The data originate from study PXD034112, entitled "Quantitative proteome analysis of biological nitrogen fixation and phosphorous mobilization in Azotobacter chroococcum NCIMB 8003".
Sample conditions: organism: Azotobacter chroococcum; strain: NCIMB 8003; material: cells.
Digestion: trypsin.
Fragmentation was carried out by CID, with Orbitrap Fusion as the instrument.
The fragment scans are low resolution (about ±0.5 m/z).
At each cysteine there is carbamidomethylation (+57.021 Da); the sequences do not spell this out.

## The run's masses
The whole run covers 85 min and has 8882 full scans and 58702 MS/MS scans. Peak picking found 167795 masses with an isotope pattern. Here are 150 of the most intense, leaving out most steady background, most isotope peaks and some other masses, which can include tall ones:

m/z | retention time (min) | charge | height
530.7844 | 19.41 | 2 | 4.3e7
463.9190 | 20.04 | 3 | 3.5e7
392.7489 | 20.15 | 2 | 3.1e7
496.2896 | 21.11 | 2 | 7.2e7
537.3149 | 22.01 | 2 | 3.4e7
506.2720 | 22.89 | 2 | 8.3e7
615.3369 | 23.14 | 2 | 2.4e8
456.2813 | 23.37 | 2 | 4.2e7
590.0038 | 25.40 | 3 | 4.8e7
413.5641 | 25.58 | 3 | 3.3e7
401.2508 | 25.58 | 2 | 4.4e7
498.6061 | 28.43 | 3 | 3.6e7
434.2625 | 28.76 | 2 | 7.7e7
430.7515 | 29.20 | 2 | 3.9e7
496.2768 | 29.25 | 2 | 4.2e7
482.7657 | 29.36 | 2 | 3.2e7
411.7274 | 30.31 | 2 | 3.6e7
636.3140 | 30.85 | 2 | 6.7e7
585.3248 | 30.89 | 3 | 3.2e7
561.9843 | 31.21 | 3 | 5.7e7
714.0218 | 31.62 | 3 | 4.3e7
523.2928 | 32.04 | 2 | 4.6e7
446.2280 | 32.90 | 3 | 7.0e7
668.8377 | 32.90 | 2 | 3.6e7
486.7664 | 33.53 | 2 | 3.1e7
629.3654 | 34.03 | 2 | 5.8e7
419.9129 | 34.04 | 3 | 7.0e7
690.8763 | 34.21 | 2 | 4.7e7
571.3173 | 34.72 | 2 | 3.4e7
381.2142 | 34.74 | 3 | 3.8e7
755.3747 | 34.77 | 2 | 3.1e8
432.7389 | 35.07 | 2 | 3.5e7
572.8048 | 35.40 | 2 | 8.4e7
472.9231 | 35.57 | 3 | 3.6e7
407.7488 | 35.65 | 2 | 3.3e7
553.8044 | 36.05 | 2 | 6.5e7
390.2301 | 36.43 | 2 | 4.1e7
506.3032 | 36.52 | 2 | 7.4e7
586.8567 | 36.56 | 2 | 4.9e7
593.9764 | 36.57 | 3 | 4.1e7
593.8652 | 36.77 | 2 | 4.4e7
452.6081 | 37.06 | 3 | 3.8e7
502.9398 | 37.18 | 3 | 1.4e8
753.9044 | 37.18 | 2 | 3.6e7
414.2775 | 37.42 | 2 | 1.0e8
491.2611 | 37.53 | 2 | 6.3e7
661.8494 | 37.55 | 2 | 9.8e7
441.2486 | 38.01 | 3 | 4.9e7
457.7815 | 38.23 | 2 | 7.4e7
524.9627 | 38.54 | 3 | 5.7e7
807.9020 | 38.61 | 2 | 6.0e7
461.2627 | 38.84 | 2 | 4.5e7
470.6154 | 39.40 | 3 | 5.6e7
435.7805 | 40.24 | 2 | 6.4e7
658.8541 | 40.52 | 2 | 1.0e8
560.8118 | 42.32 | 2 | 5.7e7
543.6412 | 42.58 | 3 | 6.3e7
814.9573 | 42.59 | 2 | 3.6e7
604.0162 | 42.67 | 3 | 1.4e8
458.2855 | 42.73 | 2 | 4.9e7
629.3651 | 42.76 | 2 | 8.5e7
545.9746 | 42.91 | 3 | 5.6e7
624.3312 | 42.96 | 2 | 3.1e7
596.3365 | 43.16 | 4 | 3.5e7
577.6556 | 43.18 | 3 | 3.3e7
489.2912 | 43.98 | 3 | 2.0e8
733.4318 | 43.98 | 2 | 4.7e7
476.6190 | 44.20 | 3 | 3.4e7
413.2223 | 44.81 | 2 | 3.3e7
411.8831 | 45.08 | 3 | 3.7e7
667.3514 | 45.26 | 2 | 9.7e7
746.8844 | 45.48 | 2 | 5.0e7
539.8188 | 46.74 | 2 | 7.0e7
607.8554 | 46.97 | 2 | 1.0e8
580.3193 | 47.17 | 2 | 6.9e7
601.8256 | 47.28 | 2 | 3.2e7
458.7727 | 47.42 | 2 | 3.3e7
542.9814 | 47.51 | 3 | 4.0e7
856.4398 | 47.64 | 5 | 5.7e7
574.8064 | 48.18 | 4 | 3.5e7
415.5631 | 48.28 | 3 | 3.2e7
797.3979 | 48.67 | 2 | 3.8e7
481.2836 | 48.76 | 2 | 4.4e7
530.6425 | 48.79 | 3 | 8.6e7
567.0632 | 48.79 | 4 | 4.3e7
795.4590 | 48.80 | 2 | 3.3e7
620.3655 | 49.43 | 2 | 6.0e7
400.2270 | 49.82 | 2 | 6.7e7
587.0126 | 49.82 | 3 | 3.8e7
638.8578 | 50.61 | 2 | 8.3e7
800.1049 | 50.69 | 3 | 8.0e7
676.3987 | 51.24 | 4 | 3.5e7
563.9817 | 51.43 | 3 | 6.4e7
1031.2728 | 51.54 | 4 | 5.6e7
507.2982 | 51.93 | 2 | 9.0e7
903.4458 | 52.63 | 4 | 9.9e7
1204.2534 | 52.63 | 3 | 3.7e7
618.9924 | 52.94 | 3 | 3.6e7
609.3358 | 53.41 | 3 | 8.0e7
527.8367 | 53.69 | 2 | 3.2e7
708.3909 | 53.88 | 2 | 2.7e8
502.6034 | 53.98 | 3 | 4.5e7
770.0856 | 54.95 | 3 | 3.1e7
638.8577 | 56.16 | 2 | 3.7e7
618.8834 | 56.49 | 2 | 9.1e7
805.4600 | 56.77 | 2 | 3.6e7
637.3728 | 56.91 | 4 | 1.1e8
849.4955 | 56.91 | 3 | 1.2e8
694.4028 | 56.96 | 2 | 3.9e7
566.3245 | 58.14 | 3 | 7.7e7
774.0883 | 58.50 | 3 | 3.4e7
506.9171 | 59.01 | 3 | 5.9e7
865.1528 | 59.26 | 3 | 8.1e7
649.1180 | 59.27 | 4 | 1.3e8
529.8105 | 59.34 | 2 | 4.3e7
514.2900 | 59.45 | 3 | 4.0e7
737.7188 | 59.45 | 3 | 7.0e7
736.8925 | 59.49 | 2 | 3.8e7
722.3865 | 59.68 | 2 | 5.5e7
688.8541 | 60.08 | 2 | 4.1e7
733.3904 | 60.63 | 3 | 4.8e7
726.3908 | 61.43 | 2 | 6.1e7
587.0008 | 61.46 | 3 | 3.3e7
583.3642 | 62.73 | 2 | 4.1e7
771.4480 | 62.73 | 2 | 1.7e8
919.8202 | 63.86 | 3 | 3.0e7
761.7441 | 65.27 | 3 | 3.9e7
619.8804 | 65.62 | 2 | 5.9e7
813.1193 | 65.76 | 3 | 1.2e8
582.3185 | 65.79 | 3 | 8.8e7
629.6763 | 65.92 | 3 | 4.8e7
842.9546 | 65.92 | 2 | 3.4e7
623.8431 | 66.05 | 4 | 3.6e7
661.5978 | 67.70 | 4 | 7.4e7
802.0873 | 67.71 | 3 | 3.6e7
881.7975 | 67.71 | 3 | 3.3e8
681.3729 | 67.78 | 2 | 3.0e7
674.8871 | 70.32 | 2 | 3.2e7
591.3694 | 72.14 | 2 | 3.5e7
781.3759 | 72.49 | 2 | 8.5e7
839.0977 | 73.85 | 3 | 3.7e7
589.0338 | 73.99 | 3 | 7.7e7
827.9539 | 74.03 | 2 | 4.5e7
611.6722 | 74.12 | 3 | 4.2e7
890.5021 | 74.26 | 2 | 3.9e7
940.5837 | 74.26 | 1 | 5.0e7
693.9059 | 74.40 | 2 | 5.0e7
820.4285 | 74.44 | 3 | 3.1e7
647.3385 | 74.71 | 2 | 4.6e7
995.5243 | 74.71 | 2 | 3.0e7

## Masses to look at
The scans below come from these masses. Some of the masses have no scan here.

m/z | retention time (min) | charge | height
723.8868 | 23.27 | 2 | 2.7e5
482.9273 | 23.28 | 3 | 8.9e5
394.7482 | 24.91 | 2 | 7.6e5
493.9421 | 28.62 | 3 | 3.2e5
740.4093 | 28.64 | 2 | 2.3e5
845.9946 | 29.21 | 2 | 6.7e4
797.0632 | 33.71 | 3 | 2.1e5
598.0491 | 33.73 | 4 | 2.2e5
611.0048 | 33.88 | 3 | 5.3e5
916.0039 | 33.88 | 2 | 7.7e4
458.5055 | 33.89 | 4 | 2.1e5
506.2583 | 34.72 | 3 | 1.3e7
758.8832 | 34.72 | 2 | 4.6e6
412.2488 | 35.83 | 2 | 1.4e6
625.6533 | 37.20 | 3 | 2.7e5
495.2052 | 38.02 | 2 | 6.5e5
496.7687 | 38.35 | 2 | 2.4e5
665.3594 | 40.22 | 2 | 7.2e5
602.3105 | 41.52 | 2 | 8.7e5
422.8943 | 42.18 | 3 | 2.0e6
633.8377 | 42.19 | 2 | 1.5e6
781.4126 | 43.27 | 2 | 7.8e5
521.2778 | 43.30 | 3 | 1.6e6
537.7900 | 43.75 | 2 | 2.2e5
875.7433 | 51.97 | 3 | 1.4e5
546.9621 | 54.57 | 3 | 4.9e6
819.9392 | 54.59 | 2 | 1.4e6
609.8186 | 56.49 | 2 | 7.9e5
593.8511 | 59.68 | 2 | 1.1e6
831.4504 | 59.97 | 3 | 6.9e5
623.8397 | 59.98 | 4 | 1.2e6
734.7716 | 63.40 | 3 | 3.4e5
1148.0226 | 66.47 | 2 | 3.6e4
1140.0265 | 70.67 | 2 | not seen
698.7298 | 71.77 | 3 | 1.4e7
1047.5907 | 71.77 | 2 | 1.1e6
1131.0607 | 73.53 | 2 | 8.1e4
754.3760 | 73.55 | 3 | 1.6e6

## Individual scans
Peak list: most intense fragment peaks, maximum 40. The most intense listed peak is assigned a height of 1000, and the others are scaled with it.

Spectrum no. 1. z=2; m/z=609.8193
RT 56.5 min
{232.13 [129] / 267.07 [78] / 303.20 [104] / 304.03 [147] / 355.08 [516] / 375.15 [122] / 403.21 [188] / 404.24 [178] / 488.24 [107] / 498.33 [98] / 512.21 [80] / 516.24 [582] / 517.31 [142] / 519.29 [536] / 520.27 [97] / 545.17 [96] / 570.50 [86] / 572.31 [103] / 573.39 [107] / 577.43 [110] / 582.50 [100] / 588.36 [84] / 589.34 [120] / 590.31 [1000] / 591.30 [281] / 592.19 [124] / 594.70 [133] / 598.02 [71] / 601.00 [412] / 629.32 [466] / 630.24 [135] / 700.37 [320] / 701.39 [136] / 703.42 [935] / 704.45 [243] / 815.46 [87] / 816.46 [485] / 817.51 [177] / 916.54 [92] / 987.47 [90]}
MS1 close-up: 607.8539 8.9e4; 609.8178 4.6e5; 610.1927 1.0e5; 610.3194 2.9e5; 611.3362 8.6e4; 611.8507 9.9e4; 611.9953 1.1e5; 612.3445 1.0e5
What each peak is:
232.13: y2 +GR
303.20: y3 +A
404.24: y4 +T
519.29: y5 +D
590.31: y6 +A
703.42: y7 +I
816.46: y8 +L
304.03: b3 +GMD
403.21: b4 +V
516.24: b5 +L
629.32: b6 +I
700.37: b7 +A
815.46: b8 +D
916.54: b9 +T
987.47: b10 +A
498.33: b5-H2O
375.15: a4
488.24: a5
572.31: y6-H2O or y11-H2O²⁺
601.00: p-H2O²⁺
517.31: b5 M+1
520.27: y5 M+1
591.30: y6 M+1
630.24: b6 M+1
701.39: b7 M+1
704.45: y7 M+1
817.51: y8 M+1
Candidate: GMDVLIADTAGR
Probability correct: 0.99
Lower-ranked matches: nothing close

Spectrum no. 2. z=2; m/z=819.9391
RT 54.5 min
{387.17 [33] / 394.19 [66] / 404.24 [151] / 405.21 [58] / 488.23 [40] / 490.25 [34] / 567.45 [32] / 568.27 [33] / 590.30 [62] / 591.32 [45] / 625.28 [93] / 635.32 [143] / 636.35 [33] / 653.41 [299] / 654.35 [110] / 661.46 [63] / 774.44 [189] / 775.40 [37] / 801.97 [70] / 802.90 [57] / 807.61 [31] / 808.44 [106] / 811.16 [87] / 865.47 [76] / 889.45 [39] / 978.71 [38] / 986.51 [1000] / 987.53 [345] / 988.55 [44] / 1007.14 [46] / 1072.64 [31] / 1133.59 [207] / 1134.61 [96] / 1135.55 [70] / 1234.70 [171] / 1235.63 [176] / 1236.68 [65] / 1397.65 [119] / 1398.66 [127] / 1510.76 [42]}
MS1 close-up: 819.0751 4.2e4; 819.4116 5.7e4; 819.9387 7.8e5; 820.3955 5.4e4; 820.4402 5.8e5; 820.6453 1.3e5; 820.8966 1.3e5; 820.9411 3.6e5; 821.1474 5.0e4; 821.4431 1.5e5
What each peak is:
404.24: y3 +TQR
590.30: y5 +AD
661.46: y6 +A
774.44: y7 +L
889.45: y8 +D
986.51: y9 +P
1133.59: y10 +F
567.45: y10²⁺
1234.70: y11 +T
1397.65: y12 +Y
1510.76: y13 +L
653.41: b5
865.47: b7 +PD
978.71: b8 +L
1235.63: b11 +AAD
488.23: b4-H2O
635.32: b5-H2O
625.28: a5
811.16: p-H2O²⁺
654.35: b5 M+1
775.40: y7 M+1
987.53: y9 M+1
1134.61: y10 M+1
1236.68: b11 M+1
1398.66: y12 M+1
Candidate: KLYTFPDLAADTQR
Probability correct: 0.99
Lower-ranked matches: nothing close

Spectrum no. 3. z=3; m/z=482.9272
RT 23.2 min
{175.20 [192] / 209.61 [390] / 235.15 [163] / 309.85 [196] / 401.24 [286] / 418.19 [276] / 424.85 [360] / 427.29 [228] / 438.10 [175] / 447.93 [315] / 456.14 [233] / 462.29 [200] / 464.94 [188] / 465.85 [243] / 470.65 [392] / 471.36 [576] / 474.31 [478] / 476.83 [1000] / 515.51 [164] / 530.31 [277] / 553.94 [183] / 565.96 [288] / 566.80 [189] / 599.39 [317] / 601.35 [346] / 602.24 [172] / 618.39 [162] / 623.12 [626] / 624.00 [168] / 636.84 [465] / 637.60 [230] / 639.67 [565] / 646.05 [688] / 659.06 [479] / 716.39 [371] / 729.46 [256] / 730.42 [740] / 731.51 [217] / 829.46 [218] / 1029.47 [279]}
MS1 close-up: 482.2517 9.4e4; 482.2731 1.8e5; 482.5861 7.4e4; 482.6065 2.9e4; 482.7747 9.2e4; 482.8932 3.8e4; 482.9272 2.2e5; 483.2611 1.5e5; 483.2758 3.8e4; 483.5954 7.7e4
What each peak is:
175.20: y1 +R
418.19: y3 +SR
209.61: y3²⁺
618.39: y5 +AE
309.85: y5²⁺
424.85: y7²⁺ +MV
553.94: y9²⁺ +EE
599.39: b5
730.42: b6 +M
829.46: b7 +V
1029.47: b9 +AE
515.51: b9²⁺
636.84: b11²⁺ +SR
401.24: y3-NH3
530.31: y4-NH3
731.51: b6 M+1
Candidate: IAREEMVAESRR
Probability correct: 0.99
Lower-ranked matches: nothing close

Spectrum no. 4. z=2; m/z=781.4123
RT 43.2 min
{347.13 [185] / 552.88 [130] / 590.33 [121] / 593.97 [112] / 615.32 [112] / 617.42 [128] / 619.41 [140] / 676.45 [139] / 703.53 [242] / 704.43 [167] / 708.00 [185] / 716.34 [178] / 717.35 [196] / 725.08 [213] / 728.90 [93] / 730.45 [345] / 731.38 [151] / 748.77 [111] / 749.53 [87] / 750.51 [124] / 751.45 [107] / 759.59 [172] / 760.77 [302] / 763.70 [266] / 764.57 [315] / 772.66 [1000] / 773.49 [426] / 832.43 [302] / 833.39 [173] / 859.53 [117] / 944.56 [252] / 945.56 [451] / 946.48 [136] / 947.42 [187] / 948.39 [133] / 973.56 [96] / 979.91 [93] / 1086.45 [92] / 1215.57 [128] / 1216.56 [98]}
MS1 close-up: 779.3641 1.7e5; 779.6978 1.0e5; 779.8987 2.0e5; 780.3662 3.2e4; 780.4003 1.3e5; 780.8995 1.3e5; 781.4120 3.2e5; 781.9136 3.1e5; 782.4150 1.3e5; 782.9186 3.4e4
What each peak is:
347.13: y3 +ATR
590.33: y5 +NE
703.53: y6 +I
832.43: y7 +E
947.42: y8 +D
676.45: y11²⁺ +FTR
725.08: y12²⁺ +P
615.32: b5
730.45: b6 +D
859.53: b7 +E
1215.57: b10 +INE
593.97: y10-H2O²⁺
944.56: a8
1086.45: b9 or y9-NH3
772.66: p-H2O²⁺
731.38: b6 M+1
833.39: y7 M+1
948.39: y8 M+1
1216.56: b10 M+1
Candidate: IPFTRDEINEATR
Probability correct: 0.99
Lower-ranked matches: nothing close

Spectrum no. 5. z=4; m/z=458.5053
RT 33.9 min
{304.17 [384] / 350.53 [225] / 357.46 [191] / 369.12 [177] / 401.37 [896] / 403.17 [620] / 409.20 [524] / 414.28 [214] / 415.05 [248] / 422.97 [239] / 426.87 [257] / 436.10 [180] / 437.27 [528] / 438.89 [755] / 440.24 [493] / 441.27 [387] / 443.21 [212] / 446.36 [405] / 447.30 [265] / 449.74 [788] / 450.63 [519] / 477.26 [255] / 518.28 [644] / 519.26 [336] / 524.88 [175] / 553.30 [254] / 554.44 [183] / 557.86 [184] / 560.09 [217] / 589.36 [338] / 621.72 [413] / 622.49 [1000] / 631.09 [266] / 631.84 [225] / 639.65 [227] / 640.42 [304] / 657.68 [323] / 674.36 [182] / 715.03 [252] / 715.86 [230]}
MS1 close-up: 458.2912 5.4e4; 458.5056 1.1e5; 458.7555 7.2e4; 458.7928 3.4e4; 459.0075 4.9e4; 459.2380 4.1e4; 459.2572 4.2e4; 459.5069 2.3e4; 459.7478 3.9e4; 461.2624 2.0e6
What each peak is:
304.17: y2 +ER
403.17: y3 +V
518.28: y4 +D
589.36: y5 +A
560.09: y10²⁺
639.65: y11²⁺ +C
357.46: b6²⁺
557.86: b10²⁺
621.72: b11²⁺ +Q
657.68: b12²⁺ +A
715.03: b13²⁺ +D
415.05: b7²⁺ or b11³⁺
553.30: b5 or b15³⁺
Candidate: KLVLVCDKASQADVER
Probability correct: 0.99
Lower-ranked matches: nothing close

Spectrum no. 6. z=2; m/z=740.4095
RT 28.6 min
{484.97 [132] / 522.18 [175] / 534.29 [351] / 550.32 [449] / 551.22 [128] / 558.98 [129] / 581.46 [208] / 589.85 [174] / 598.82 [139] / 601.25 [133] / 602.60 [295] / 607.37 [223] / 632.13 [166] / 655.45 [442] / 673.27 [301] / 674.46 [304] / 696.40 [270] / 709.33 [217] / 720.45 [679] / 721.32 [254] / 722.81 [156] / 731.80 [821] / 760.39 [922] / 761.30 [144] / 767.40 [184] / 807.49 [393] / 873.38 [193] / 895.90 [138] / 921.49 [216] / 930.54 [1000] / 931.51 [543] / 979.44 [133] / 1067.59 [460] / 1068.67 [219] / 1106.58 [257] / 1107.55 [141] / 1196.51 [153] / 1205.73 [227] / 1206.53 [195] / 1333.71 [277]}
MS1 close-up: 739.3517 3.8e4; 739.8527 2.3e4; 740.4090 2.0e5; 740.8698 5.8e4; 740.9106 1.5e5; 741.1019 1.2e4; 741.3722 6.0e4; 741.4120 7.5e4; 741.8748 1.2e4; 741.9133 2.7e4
What each peak is:
673.27: y7
760.39: y8 +S
873.38: y9 +I
930.54: y10 +G
1067.59: y11 +H
534.29: y11²⁺
1196.51: y12 +E
598.82: y12²⁺
655.45: y13²⁺ +L
550.32: b5
607.37: b6 +G
720.45: b7 +I
807.49: b8 +S
921.49: b10 +GG
1106.58: b12 +GQ
1205.73: b13 +V
1333.71: b14 +Q
589.85: y12-H2O²⁺
731.80: p-H2O²⁺
551.22: b5 M+1
721.32: b7 M+1
761.30: y8 M+1
931.51: y10 M+1
1068.67: y11 M+1
1107.55: b12 M+1
1206.53: b13 M+1
Candidate: AVLEHGISGGGQVQK
Probability correct: 0.98
Lower-ranked matches: nothing close

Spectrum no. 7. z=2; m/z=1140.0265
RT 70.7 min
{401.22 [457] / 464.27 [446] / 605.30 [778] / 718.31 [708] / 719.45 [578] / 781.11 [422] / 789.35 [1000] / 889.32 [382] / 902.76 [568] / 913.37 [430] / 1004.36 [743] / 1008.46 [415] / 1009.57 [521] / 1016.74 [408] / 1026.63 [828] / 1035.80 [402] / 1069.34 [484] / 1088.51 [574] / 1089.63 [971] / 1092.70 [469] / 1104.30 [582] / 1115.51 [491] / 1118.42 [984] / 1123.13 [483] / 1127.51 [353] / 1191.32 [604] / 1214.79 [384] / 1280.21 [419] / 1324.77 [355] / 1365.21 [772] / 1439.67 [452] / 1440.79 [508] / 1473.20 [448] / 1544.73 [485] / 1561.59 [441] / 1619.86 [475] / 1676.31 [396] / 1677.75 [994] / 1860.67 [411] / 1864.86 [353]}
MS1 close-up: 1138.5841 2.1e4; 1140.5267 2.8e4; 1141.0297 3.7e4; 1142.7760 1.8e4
What each peak is:
605.30: y5
718.31: y6 +L
789.35: y7 +A
1088.51: y10 +GEL
1619.86: y15
1191.32: b12
1561.59: b16
Candidate: GDIMADGPSTDMGELALGQNMR
Probability correct: 0.90
Lower-ranked matches: nothing close

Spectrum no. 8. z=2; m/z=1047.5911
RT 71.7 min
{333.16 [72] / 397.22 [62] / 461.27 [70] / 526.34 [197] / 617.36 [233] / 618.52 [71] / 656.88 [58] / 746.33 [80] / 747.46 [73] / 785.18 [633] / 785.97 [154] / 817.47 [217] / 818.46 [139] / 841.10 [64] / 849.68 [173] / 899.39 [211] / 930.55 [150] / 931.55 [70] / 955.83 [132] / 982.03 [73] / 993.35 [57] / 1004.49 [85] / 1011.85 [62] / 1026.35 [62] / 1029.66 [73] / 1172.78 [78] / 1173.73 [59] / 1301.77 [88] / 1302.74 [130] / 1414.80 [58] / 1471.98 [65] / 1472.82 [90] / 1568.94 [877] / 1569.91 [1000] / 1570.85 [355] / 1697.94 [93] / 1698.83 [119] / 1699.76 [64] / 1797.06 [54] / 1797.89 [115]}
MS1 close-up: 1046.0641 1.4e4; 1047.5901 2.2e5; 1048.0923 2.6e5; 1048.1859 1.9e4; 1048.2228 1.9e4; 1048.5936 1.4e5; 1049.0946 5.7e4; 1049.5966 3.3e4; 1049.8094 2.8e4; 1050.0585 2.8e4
What each peak is:
333.16: y3 +TGR
461.27: y4 +K
617.36: y6 +GV
746.33: y7 +E
817.47: y8 +A
930.55: y9 +L
1172.78: y11 +EL
1301.77: y12 +E
1414.80: y13 +L
1471.98: y14 +G
1568.94: y15 +P
785.18: y15²⁺
1697.94: y16 +E
849.68: y16²⁺
1797.06: y17 +V
899.39: y17²⁺
955.83: y18²⁺ +I
1004.49: y19²⁺ +P
397.22: b4
526.34: b5 +E
618.52: y6 M+1
818.46: y8 M+1
931.55: y9 M+1
1173.73: y11 M+1
1569.91: y15 M+1
1698.83: y16 M+1
Candidate: SPIVEPGLEELLAEGVKTGR
Probability correct: 0.99
Lower-ranked matches: nothing close

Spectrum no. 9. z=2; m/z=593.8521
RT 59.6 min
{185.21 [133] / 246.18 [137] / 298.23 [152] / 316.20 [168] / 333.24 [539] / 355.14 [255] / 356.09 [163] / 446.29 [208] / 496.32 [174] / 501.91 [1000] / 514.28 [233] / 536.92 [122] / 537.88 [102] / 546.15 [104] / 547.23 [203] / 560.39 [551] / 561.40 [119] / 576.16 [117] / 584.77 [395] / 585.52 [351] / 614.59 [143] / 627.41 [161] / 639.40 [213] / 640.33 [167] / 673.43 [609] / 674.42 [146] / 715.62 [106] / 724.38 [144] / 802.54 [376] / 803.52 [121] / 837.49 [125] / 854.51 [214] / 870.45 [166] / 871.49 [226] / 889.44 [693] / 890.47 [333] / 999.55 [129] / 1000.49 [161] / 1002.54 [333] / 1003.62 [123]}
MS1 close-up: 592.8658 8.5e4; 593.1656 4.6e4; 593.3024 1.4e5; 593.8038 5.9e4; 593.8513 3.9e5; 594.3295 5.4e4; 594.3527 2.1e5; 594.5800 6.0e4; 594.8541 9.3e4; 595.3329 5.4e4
What each peak is:
246.18: y2 +AR
333.24: y3 +S
446.29: y4 +L
560.39: y5 +N
673.43: y6 +L
802.54: y7 +E
889.44: y8 +S
1002.54: y9 +L
501.91: y9²⁺
185.21: b2 +LA
298.23: b3 +L
514.28: b5 +SE
627.41: b6 +L
854.51: b8 +NL
316.20: y3-NH3
871.49: y8-H2O
496.32: b5-H2O
724.38: b7-NH3
837.49: b8-NH3
584.77: p-H2O²⁺
561.40: y5 M+1
674.42: y6 M+1
803.52: y7 M+1
890.47: y8 M+1
1003.62: y9 M+1
Candidate: LALSELNLSAR
Probability correct: 0.99
Lower-ranked matches: nothing close

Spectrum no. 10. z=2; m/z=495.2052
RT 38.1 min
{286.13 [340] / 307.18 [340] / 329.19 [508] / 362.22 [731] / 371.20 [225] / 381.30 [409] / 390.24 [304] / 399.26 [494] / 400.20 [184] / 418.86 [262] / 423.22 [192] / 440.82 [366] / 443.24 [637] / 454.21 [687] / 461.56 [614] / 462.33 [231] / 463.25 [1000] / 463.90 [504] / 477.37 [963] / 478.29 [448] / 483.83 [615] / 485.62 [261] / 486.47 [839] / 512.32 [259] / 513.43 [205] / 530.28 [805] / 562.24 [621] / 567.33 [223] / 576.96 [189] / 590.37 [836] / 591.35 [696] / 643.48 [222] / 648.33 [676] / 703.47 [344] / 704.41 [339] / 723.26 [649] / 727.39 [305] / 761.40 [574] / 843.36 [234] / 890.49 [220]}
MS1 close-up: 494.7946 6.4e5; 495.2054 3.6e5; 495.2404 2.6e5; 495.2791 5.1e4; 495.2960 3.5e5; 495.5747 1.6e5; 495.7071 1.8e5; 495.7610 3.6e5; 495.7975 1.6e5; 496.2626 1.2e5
What each peak is:
307.18: y2 +CK
454.21: y3 +F
567.33: y4 +L
727.39: y5 +C
423.22: b3 +M(ox)DC
843.36: b6 +LFC
486.47: p-H2O²⁺
Candidate: M(ox)DCLFCK
Probability correct: 0.90
Lower-ranked matches: nothing close

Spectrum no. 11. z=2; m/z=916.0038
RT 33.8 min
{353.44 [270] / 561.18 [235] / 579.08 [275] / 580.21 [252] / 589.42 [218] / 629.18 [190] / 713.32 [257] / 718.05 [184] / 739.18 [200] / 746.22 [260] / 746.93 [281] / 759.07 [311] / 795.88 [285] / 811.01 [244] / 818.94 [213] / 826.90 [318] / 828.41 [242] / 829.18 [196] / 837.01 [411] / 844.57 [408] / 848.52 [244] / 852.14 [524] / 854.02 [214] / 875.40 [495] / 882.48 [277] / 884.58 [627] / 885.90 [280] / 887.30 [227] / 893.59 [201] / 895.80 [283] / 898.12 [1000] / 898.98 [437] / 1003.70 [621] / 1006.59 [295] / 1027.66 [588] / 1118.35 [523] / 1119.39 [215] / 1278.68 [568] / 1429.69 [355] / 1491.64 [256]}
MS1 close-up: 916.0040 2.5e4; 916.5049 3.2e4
What each peak is:
589.42: y5
875.40: y8 +ASQ
1003.70: y9 +K
1118.35: y10 +D
1278.68: y11 +C
746.22: y13²⁺ +LV
795.88: y14²⁺ +V
852.14: y15²⁺ +L
713.32: b6
828.41: b7 +D
1027.66: b9 +KA
1119.39: y10 M+1
Candidate: KLVLVCDKASQADVER
Probability correct: 0.99
Lower-ranked matches: nothing close

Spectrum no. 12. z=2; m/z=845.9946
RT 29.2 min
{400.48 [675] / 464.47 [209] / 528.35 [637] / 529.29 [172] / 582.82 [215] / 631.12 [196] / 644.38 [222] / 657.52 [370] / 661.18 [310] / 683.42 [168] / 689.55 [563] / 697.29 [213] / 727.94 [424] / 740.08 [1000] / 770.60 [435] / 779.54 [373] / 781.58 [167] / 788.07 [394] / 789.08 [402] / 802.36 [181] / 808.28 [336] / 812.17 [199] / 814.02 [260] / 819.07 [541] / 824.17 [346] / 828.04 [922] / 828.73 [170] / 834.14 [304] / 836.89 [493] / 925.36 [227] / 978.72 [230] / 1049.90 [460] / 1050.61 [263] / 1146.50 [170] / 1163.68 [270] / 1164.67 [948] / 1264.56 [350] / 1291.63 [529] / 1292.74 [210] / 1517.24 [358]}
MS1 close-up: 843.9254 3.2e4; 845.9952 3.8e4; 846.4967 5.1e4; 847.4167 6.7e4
What each peak is:
400.48: y3 +PKR
528.35: y4 +K
657.52: y5 +E
770.60: y6 +L
978.72: y8 +HA
1049.90: y9 +A
1164.67: y10 +D
661.18: y12²⁺ +GV
689.55: y13²⁺ +G
740.08: y14²⁺ +T
1163.68: b12
1291.63: b13 +K
836.89: p-H2O²⁺
529.29: y4 M+1
1292.74: b13 M+1
Candidate: VLTGGVDAHALEKPKR
Probability correct: 0.99
Lower-ranked matches: nothing close

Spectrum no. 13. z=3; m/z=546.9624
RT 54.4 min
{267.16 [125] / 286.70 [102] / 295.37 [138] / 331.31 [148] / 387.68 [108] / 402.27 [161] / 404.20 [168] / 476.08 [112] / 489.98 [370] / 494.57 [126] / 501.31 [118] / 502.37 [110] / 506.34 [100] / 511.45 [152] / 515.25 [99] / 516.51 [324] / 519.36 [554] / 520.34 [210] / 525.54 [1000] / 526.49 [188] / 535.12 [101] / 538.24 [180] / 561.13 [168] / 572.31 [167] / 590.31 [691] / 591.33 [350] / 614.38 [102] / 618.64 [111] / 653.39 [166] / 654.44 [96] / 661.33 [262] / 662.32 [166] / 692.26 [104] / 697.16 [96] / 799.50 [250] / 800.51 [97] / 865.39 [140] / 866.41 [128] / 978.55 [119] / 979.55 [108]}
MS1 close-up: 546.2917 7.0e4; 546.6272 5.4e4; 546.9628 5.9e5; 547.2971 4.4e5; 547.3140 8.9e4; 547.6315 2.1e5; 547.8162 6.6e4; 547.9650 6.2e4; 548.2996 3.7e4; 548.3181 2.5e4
Same neutral mass as scan 2, at another charge and at about the same time. The peaks in common include scan 2's b5, b7, b8, y3, y5 and y6.
What each peak is:
404.20: y3 +TQR
519.36: y4 +D
590.31: y5 +A
661.33: y6 +A
331.31: y6²⁺
387.68: y7²⁺ +L
506.34: b4
653.39: b5 +F
865.39: b7 +PD
978.55: b8 +L
489.98: b8²⁺
525.54: b9²⁺ +A
561.13: b10²⁺ +A
618.64: b11²⁺ +D
572.31: y5-H2O
516.51: b9-H2O²⁺
520.34: y4 M+1
591.33: y5 M+1
Candidate: KLYTFPDLAADTQR
Probability correct: 0.99
Lower-ranked matches: nothing close

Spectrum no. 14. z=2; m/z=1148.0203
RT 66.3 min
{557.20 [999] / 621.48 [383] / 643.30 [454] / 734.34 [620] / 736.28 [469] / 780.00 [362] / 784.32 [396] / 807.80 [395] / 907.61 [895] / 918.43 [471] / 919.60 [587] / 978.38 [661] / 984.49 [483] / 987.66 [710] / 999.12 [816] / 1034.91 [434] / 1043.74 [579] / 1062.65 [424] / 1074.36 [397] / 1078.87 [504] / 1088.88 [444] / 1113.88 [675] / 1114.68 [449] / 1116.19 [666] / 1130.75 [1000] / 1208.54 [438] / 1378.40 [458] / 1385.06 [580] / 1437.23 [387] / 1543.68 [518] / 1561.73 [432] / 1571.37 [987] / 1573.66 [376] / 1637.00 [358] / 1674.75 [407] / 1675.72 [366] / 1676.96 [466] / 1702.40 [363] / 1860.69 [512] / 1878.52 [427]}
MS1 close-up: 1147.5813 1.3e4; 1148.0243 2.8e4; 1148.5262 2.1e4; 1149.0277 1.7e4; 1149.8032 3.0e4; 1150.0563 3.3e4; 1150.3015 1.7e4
Compared with scan 7, the neutral mass is about 15.99 Da heavier. The peaks in common include scan 7's b16. Moved by the same mass: that scan's y5 to 621.48, y6 to 734.34.
What each peak is:
621.48: y5
734.34: y6 +L
918.43: y8 +LA
1561.73: b16
1674.75: b17 +L
1543.68: b16-H2O
1675.72: b17 M+1
Candidate: GDIMADGPSTDMGELALGQNM(ox)R
Probability correct: 0.60
Lower-ranked matches: nothing close

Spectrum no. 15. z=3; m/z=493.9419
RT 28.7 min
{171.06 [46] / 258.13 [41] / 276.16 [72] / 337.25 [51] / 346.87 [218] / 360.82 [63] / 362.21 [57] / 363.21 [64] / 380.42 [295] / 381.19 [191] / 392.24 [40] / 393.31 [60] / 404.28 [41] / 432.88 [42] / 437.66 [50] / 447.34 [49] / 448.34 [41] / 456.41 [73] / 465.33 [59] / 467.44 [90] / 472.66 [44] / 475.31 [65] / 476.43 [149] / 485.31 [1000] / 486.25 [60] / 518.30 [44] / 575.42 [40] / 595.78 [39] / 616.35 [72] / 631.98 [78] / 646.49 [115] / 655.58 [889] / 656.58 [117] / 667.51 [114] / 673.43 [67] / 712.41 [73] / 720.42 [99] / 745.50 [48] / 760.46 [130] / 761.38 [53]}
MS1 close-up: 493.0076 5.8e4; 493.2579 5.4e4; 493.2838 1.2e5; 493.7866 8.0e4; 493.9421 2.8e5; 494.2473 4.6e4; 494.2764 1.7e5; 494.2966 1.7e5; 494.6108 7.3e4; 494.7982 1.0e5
The same neutral mass as scan 6, in a different charge state and at about the same time. The peaks in common include scan 6's b7, y7, y8 and y13²⁺.
What each peak is:
616.35: y6
673.43: y7 +G
337.25: y7²⁺
760.46: y8 +S
655.58: y13²⁺
171.06: b2 +AV
720.42: b7
360.82: b7²⁺
404.28: b8²⁺ +S
432.88: b9²⁺ +G
667.51: b14²⁺
258.13: y2-NH3
485.31: y4-NH3
646.49: y13-H2O²⁺
486.25: y4-NH3 M+1
761.38: y8 M+1
Candidate: AVLEHGISGGGQVQK
Probability correct: 0.98
Lower-ranked matches: nothing close

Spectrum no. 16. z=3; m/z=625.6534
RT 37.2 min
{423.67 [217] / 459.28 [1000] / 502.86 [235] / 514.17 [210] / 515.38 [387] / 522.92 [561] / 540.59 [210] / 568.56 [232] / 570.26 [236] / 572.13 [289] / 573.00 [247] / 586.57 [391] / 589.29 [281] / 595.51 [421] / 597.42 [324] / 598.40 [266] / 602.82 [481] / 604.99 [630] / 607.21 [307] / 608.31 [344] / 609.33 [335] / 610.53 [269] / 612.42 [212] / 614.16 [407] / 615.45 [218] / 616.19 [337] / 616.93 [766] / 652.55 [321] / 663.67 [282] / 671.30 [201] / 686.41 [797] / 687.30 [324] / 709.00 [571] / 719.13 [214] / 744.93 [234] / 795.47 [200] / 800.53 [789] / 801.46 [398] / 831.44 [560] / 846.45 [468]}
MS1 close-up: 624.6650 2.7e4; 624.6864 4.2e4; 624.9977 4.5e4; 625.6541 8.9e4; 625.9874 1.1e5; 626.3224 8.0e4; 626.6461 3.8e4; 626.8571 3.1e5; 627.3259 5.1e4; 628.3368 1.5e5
What each peak is:
459.28: y4
686.41: y7 +GGI
846.45: y8 +C
522.92: y10²⁺ +PT
602.82: y11²⁺ +C
570.26: b6
671.30: b7 +T
831.44: b8 +C
515.38: b10²⁺ +PT
595.51: b11²⁺ +C
652.55: b13²⁺ +GG
709.00: b14²⁺ +I
687.30: y7 M+1
Candidate: KGSSPITCPTCGGIGQVR
Probability correct: 0.90
Lower-ranked matches: nothing close

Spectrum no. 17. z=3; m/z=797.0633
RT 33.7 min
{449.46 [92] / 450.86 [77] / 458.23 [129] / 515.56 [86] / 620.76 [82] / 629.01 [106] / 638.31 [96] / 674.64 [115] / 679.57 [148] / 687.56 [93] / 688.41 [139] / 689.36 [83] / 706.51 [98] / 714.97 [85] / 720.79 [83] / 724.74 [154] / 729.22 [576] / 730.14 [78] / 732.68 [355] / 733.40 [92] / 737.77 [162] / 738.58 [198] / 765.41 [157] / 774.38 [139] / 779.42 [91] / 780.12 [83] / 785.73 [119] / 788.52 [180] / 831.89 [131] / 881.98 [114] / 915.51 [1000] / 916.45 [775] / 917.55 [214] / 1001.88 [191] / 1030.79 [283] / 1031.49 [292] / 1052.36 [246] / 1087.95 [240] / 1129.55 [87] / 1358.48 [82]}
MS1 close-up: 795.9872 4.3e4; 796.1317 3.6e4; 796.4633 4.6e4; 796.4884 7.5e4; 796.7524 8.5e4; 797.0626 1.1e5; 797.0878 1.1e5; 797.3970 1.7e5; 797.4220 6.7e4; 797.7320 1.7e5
What each peak is:
915.51: y8
458.23: y8²⁺
629.01: y11²⁺ +QNV
1030.79: y18²⁺
687.56: y18³⁺
688.41: b12²⁺
737.77: b13²⁺ +V
729.22: b13-H2O²⁺ or b13-NH3²⁺
Candidate: EAEPTTHFGYQNVPESQKAQK
Probability correct: 0.90
Lower-ranked matches: nothing close

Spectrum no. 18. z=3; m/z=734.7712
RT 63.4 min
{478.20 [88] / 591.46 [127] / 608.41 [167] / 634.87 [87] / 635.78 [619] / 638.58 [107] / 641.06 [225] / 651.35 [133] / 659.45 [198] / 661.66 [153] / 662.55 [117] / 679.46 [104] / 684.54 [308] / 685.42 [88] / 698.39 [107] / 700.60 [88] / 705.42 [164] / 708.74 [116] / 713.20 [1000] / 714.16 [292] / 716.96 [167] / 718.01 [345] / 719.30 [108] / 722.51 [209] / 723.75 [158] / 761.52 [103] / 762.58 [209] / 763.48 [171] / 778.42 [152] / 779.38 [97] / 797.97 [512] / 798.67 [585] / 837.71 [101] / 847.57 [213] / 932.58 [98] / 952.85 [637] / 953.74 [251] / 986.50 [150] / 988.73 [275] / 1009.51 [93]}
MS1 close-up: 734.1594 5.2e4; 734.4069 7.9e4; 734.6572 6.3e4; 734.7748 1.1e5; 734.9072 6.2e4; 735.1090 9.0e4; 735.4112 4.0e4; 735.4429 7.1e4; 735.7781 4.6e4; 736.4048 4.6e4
What each peak is:
641.06: y12²⁺
684.54: y13²⁺ +S
713.20: y14²⁺ +G
762.58: y15²⁺ +V
797.97: y16²⁺ +A
847.57: y17²⁺ +V
952.85: y19²⁺ +PL
635.78: y19³⁺
608.41: b6
679.46: b7 +A
778.42: b8 +V
761.52: b8-NH3
779.38: b8 M+1
Candidate: LNAPLVAVGSGQPVVVRVVDGR
Probability correct: 0.90
Lower-ranked matches: nothing close

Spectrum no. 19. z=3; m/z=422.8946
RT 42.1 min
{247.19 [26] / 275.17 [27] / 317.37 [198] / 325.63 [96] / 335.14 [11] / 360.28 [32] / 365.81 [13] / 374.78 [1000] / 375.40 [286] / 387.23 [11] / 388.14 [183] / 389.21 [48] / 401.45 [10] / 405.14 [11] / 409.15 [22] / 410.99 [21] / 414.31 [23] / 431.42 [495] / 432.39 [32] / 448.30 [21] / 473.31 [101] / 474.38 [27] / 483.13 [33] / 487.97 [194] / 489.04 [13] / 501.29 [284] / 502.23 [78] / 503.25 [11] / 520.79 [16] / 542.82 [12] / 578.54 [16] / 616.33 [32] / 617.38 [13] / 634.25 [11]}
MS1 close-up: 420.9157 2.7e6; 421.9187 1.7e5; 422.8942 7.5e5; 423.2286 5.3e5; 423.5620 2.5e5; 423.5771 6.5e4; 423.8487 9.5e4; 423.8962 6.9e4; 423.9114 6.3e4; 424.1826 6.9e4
What each peak is:
448.30: y3 +LCR
317.37: y5²⁺ +GK
374.78: y6²⁺ +D
431.42: y7²⁺ +I
487.97: y8²⁺ +L
325.63: y8³⁺
275.17: b2-H2O
388.14: b3-H2O
501.29: b4-H2O
389.21: b3-H2O M+1
502.23: b4-H2O M+1
Candidate: EYLIDGKLCR
Probability correct: 0.99
Lower-ranked matches: nothing close

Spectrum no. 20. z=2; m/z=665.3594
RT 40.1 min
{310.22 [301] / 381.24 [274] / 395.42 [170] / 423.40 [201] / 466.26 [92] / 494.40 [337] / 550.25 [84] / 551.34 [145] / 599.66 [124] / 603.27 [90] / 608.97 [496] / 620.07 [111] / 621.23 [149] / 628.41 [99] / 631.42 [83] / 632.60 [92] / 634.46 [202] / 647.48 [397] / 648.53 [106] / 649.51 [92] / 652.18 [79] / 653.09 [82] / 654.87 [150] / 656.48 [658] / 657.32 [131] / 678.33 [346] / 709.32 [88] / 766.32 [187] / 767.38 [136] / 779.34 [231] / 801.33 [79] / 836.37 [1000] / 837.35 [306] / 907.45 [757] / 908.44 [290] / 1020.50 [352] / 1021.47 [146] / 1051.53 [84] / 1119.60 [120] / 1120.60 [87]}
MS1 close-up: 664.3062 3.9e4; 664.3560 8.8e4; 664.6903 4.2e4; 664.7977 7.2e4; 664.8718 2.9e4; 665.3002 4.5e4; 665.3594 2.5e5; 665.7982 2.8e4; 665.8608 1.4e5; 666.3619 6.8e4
What each peak is:
550.25: y4
621.23: y5 +A
678.33: y6 +G
779.34: y7 +T
836.37: y8 +G
907.45: y9 +A
1020.50: y10 +I
1119.60: y11 +V
608.97: y12²⁺ +P
310.22: b3 +IPV
423.40: b4 +I
494.40: b5 +A
551.34: b6 +G
709.32: b8 +TG
603.27: y5-H2O
634.46: b7-H2O
466.26: a5
656.48: p-H2O²⁺
837.35: y8 M+1
908.44: y9 M+1
1021.47: y10 M+1
1120.60: y11 M+1
Candidate: IPVIAGTGANCTR
Probability correct: 0.99
Lower-ranked matches: nothing close

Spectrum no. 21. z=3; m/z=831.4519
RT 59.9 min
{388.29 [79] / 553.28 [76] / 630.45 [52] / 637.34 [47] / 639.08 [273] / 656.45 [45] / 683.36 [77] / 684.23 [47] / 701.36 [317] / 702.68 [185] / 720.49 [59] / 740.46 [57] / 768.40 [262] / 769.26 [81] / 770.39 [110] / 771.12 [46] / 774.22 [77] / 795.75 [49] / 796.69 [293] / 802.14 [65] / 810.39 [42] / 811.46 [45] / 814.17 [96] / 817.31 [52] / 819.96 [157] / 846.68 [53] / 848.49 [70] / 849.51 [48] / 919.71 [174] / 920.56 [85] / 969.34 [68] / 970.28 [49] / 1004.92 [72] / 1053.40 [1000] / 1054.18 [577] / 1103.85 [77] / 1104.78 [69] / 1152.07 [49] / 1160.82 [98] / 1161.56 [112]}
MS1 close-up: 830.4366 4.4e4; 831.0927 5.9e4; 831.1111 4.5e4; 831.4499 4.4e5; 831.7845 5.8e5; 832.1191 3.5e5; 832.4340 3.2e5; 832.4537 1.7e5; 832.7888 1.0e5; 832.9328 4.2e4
What each peak is:
639.08: y12²⁺
919.71: y16²⁺
969.34: y17²⁺ +V
1053.40: y19²⁺ +PA
702.68: y19³⁺
1103.85: y20²⁺ +T
1160.82: y21²⁺ +N
388.29: b4
771.12: b14²⁺
1161.56: y11-H2O
637.34: b7-H2O
Candidate: ATNTPAVFWLDPARAHDAQVIAK
Probability correct: 0.90
Lower-ranked matches: nothing close

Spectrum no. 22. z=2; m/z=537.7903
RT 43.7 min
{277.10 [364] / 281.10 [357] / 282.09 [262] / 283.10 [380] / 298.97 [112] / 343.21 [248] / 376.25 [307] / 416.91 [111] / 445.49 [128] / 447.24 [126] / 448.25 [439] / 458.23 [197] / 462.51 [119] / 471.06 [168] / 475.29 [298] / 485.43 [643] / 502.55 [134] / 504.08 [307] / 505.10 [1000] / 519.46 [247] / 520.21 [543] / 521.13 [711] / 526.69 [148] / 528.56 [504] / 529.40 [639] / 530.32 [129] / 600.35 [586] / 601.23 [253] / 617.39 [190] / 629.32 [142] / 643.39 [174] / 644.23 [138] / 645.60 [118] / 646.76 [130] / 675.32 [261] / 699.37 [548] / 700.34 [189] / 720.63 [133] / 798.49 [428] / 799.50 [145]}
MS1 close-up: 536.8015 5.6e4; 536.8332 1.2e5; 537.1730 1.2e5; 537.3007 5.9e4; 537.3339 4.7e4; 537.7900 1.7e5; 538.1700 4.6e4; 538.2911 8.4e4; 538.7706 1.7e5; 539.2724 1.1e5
What each peak is:
343.21: y3 +PAR
458.23: y4 +D
600.35: y6 +AA
699.37: y7 +V
798.49: y8 +V
277.10: b2 +FE
376.25: b3 +V
475.29: b4 +V
617.39: b6 +AA
447.24: a4
528.56: p-H2O²⁺
601.23: y6 M+1
700.34: y7 M+1
799.50: y8 M+1
Candidate: FEVVAADPAR
Probability correct: 0.99
Lower-ranked matches: nothing close

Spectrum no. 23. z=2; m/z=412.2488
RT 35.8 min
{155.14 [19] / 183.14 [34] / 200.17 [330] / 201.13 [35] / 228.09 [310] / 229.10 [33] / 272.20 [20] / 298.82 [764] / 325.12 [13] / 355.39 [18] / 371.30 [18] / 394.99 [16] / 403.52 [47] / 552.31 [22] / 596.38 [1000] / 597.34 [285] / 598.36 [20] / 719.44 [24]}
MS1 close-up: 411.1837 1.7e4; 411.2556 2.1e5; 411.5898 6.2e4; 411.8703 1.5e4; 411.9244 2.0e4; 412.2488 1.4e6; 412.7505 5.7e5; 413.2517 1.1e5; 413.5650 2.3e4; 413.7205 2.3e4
What each peak is:
272.20: y2 +PR
371.30: y3 +V
596.38: y5 +PQ
298.82: y5²⁺
228.09: b2 +NI
552.31: b5 +PQV
200.17: a2
597.34: y5 M+1
Candidate: NIPQVPR
Probability correct: 0.50
Lower-ranked matches: NLPQVPR, 0.50
The sequence fits with Ile and with Leu.

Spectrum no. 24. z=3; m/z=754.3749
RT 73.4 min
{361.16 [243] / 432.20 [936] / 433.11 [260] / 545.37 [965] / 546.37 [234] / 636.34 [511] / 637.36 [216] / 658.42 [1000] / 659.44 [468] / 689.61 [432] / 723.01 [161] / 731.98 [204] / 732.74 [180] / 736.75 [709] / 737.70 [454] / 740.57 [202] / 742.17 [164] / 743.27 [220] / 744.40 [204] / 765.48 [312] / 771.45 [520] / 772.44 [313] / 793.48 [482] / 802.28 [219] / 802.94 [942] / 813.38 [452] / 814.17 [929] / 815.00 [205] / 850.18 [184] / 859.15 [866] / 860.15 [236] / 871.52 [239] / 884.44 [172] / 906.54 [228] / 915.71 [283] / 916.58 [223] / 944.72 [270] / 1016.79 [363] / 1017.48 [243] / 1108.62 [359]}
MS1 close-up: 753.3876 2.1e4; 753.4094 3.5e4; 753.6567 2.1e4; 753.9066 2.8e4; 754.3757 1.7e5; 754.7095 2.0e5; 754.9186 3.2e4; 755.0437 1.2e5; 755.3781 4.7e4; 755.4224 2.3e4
What each peak is:
361.16: y3 +EGR
432.20: y4 +A
545.37: y5 +L
658.42: y6 +L
771.45: y7 +I
884.44: y8 +L
813.38: y14²⁺
944.72: y16²⁺ +FD
1016.79: y18²⁺ +GS
636.34: b7
689.61: b13²⁺
802.28: b15²⁺ +LI
859.15: b16²⁺ +L
915.71: b17²⁺ +L
793.48: b15-H2O²⁺
906.54: b17-H2O²⁺
433.11: y4 M+1
546.37: y5 M+1
637.36: b7 M+1
659.44: y6 M+1
772.44: y7 M+1
Candidate: TGAGSFDPHNDDYLILLAEGR
Probability correct: 0.90
Lower-ranked matches: nothing close

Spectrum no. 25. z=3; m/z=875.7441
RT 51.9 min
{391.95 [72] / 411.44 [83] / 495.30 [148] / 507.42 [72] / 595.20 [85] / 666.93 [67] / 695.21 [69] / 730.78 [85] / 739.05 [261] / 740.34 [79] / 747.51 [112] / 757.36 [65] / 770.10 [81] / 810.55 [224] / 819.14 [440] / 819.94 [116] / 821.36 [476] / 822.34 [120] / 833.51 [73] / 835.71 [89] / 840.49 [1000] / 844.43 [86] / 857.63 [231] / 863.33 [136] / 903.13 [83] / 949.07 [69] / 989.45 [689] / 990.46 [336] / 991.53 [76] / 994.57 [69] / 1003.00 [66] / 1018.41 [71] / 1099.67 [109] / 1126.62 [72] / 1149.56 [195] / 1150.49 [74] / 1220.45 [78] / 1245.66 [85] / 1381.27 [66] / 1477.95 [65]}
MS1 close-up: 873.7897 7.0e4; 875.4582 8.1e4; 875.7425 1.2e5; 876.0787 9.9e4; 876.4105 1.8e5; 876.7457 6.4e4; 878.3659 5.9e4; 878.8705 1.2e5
What each peak is:
595.20: y5
821.36: y7 +PE
411.44: y7²⁺
989.45: y9 +PA
495.30: y9²⁺
1149.56: y10 +C
1220.45: y11 +A
740.34: y13²⁺ +VC
1018.41: y18²⁺
1099.67: y19²⁺ +Y
1245.66: b11
739.05: b13²⁺ +CA
819.14: b14²⁺ +C
903.13: b16²⁺ +PA
822.34: y7 M+1
990.46: y9 M+1
1150.49: y10 M+1
Candidate: VDNVYGDRNLVCACPAPEAYRDA
Probability correct: 0.90
Lower-ranked matches: nothing close

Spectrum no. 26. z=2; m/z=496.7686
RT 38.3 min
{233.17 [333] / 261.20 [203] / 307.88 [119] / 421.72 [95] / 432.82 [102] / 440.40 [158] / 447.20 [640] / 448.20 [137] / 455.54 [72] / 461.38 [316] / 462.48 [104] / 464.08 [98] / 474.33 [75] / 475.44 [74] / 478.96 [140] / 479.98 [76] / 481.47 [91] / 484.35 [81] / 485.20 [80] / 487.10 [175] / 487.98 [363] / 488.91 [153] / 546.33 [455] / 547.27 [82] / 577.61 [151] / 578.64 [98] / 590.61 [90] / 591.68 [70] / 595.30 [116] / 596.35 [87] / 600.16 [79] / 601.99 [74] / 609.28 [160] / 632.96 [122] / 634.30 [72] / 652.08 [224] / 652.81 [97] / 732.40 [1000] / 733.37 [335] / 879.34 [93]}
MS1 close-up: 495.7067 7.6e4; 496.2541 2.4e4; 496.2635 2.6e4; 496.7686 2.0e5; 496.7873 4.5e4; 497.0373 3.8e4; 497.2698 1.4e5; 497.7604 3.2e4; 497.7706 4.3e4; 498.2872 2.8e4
What each peak is:
546.33: y5
732.40: y7 +GE
879.34: y8 +F
440.40: y8²⁺
261.20: b2 +LF
233.17: a2
447.20: y4 or b4
487.98: p-H2O²⁺
547.27: y5 M+1
733.37: y7 M+1
Candidate: LFGEVSQGR
Probability correct: 0.99
Lower-ranked matches: nothing close

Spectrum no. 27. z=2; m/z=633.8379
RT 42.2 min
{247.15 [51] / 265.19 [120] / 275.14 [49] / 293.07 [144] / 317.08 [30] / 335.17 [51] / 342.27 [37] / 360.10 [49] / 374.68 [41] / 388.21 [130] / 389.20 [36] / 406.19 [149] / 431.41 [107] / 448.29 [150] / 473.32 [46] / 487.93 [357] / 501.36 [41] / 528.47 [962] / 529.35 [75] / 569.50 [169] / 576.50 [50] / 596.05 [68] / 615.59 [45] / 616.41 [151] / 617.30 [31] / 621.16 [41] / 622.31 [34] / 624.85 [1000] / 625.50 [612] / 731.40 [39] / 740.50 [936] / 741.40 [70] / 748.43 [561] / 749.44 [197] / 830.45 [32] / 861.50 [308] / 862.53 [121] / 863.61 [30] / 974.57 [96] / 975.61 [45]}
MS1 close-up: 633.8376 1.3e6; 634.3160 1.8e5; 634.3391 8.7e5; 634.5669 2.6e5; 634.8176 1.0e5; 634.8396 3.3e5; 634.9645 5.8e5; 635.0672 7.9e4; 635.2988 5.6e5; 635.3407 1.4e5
The same neutral mass as scan 19, at another charge and at about the same time. Recurring here: scan 19's y3, y6²⁺, y7²⁺ and y8²⁺.
What each peak is:
335.17: y2 +CR
448.29: y3 +L
576.50: y4 +K
748.43: y6 +DG
374.68: y6²⁺
861.50: y7 +I
431.41: y7²⁺
974.57: y8 +L
487.93: y8²⁺
569.50: y9²⁺ +Y
293.07: b2 +EY
406.19: b3 +L
731.40: y6-NH3
275.14: b2-H2O
388.21: b3-H2O
501.36: b4-H2O
265.19: a2
616.41: b5-H2O or y5-NH3
624.85: p-H2O²⁺
749.44: y6 M+1
862.53: y7 M+1
975.61: y8 M+1
Candidate: EYLIDGKLCR
Probability correct: 0.99
Lower-ranked matches: nothing close

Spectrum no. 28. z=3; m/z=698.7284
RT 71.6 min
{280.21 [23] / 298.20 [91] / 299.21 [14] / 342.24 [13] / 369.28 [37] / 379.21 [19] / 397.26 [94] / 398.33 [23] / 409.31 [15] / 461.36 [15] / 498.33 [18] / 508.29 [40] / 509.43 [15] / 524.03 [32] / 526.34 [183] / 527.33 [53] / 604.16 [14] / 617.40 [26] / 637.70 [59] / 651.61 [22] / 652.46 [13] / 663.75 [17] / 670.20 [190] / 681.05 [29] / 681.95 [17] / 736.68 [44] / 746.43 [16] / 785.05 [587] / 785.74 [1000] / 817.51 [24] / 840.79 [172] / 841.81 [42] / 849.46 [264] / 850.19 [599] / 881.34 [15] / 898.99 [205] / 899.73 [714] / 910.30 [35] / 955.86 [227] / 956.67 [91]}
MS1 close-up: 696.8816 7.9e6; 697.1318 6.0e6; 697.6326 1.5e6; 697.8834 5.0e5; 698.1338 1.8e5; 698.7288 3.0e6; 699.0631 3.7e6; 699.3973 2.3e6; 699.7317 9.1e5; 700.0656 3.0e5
The same neutral mass as scan 8, in a different charge state and at about the same time. Recurring here: that scan's b4, b5, y6, y8, y15²⁺, y16²⁺, y17²⁺ and y18²⁺.
What each peak is:
617.40: y6
817.51: y8 +AE
651.61: y12²⁺
736.68: y14²⁺ +GL
785.05: y15²⁺ +P
849.46: y16²⁺ +E
898.99: y17²⁺ +V
955.86: y18²⁺ +I
637.70: y18³⁺
298.20: b3 +SPI
397.26: b4 +V
526.34: b5 +E
280.21: b3-H2O
508.29: b5-H2O
369.28: a4
840.79: y16-H2O²⁺ or y16-NH3²⁺
398.33: b4 M+1
509.43: b5-H2O M+1
527.33: b5 M+1
Candidate: SPIVEPGLEELLAEGVKTGR
Probability correct: 0.99
Lower-ranked matches: nothing close

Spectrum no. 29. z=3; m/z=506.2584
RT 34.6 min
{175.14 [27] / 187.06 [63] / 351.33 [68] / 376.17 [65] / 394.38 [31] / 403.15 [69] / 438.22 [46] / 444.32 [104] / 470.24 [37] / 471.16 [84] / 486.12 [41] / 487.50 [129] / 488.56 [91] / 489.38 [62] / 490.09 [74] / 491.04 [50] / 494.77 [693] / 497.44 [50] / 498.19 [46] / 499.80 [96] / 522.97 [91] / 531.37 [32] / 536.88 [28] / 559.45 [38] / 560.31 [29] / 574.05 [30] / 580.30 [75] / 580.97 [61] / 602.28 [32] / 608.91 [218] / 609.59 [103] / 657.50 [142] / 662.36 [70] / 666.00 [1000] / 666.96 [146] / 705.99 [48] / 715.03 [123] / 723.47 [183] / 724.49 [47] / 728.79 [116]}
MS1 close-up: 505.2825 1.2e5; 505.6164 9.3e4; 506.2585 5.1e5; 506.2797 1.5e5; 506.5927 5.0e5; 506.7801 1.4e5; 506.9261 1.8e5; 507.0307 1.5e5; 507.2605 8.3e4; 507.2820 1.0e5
What each peak is:
559.45: y5
394.38: y7²⁺ +VE
487.50: y8²⁺ +W
522.97: y9²⁺ +A
580.30: y10²⁺ +D
608.91: y11²⁺ +G
666.00: y12²⁺ +N
444.32: y12³⁺
723.47: y13²⁺ +D
187.06: b2 +AD
Candidate: ADNGDAWVEVKGQK
Probability correct: 0.99
Lower-ranked matches: nothing close

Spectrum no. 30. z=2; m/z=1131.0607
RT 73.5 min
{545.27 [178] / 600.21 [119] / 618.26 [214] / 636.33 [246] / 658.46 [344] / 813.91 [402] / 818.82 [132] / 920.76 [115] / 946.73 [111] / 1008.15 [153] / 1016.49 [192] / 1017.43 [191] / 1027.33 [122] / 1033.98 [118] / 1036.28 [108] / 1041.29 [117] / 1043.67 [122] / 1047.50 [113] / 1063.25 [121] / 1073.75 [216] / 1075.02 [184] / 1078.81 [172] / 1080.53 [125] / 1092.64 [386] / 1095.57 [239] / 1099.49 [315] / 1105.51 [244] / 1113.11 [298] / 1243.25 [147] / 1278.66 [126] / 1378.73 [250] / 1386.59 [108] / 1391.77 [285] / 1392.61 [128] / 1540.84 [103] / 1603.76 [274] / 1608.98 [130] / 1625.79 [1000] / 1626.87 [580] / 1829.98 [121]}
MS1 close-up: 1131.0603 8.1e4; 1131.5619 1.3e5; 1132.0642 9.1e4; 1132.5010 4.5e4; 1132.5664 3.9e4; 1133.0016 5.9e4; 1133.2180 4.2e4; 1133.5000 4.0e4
Same neutral mass as scan 24, in a different charge state and at about the same time. Recurring here: that scan's b7, y5, y6 and y18²⁺.
What each peak is:
545.27: y5
658.46: y6 +L
1391.77: y12
1625.79: y14 +PH
813.91: y14²⁺
1016.49: y18²⁺
1080.53: y20²⁺ +GA
636.33: b7
1099.49: b11
1603.76: b15
1829.98: b17 +LL
618.26: b7-H2O
1392.61: y12 M+1
1626.87: y14 M+1
Candidate: TGAGSFDPHNDDYLILLAEGR
Probability correct: 0.99
Lower-ranked matches: nothing close

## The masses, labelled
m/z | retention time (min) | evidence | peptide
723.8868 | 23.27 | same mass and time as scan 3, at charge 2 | IAREEMVAESRR
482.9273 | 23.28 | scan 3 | IAREEMVAESRR
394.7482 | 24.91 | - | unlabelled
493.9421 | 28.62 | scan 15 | AVLEHGISGGGQVQK
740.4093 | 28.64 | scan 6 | AVLEHGISGGGQVQK
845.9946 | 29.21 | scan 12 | VLTGGVDAHALEKPKR
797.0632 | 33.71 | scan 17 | EAEPTTHFGYQNVPESQKAQK
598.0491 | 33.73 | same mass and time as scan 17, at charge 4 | EAEPTTHFGYQNVPESQKAQK
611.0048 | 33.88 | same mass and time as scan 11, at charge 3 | KLVLVCDKASQADVER
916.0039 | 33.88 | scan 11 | KLVLVCDKASQADVER
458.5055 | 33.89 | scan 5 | KLVLVCDKASQADVER
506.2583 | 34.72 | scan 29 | ADNGDAWVEVKGQK
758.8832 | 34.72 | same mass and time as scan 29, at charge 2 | ADNGDAWVEVKGQK
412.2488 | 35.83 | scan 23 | NIPQVPR (I or L uncertain)
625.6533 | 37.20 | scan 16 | KGSSPITCPTCGGIGQVR
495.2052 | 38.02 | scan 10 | M(ox)DCLFCK
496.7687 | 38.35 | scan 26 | LFGEVSQGR
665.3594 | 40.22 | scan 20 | IPVIAGTGANCTR
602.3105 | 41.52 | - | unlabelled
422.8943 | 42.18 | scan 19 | EYLIDGKLCR
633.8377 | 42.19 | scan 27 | EYLIDGKLCR
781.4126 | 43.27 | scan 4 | IPFTRDEINEATR
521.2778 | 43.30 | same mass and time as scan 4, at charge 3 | IPFTRDEINEATR
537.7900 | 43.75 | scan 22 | FEVVAADPAR
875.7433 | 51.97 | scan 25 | VDNVYGDRNLVCACPAPEAYRDA
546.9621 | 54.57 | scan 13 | KLYTFPDLAADTQR
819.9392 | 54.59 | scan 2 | KLYTFPDLAADTQR
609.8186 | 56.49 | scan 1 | GMDVLIADTAGR
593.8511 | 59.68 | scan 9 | LALSELNLSAR
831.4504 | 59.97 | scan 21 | ATNTPAVFWLDPARAHDAQVIAK
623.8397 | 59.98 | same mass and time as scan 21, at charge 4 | ATNTPAVFWLDPARAHDAQVIAK
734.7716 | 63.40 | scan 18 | LNAPLVAVGSGQPVVVRVVDGR
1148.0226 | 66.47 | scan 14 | GDIMADGPSTDMGELALGQNM(ox)R (uncertain)
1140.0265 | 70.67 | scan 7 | GDIMADGPSTDMGELALGQNMR
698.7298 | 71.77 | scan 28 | SPIVEPGLEELLAEGVKTGR
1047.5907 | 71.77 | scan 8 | SPIVEPGLEELLAEGVKTGR
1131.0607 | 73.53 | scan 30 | TGAGSFDPHNDDYLILLAEGR
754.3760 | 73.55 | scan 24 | TGAGSFDPHNDDYLILLAEGR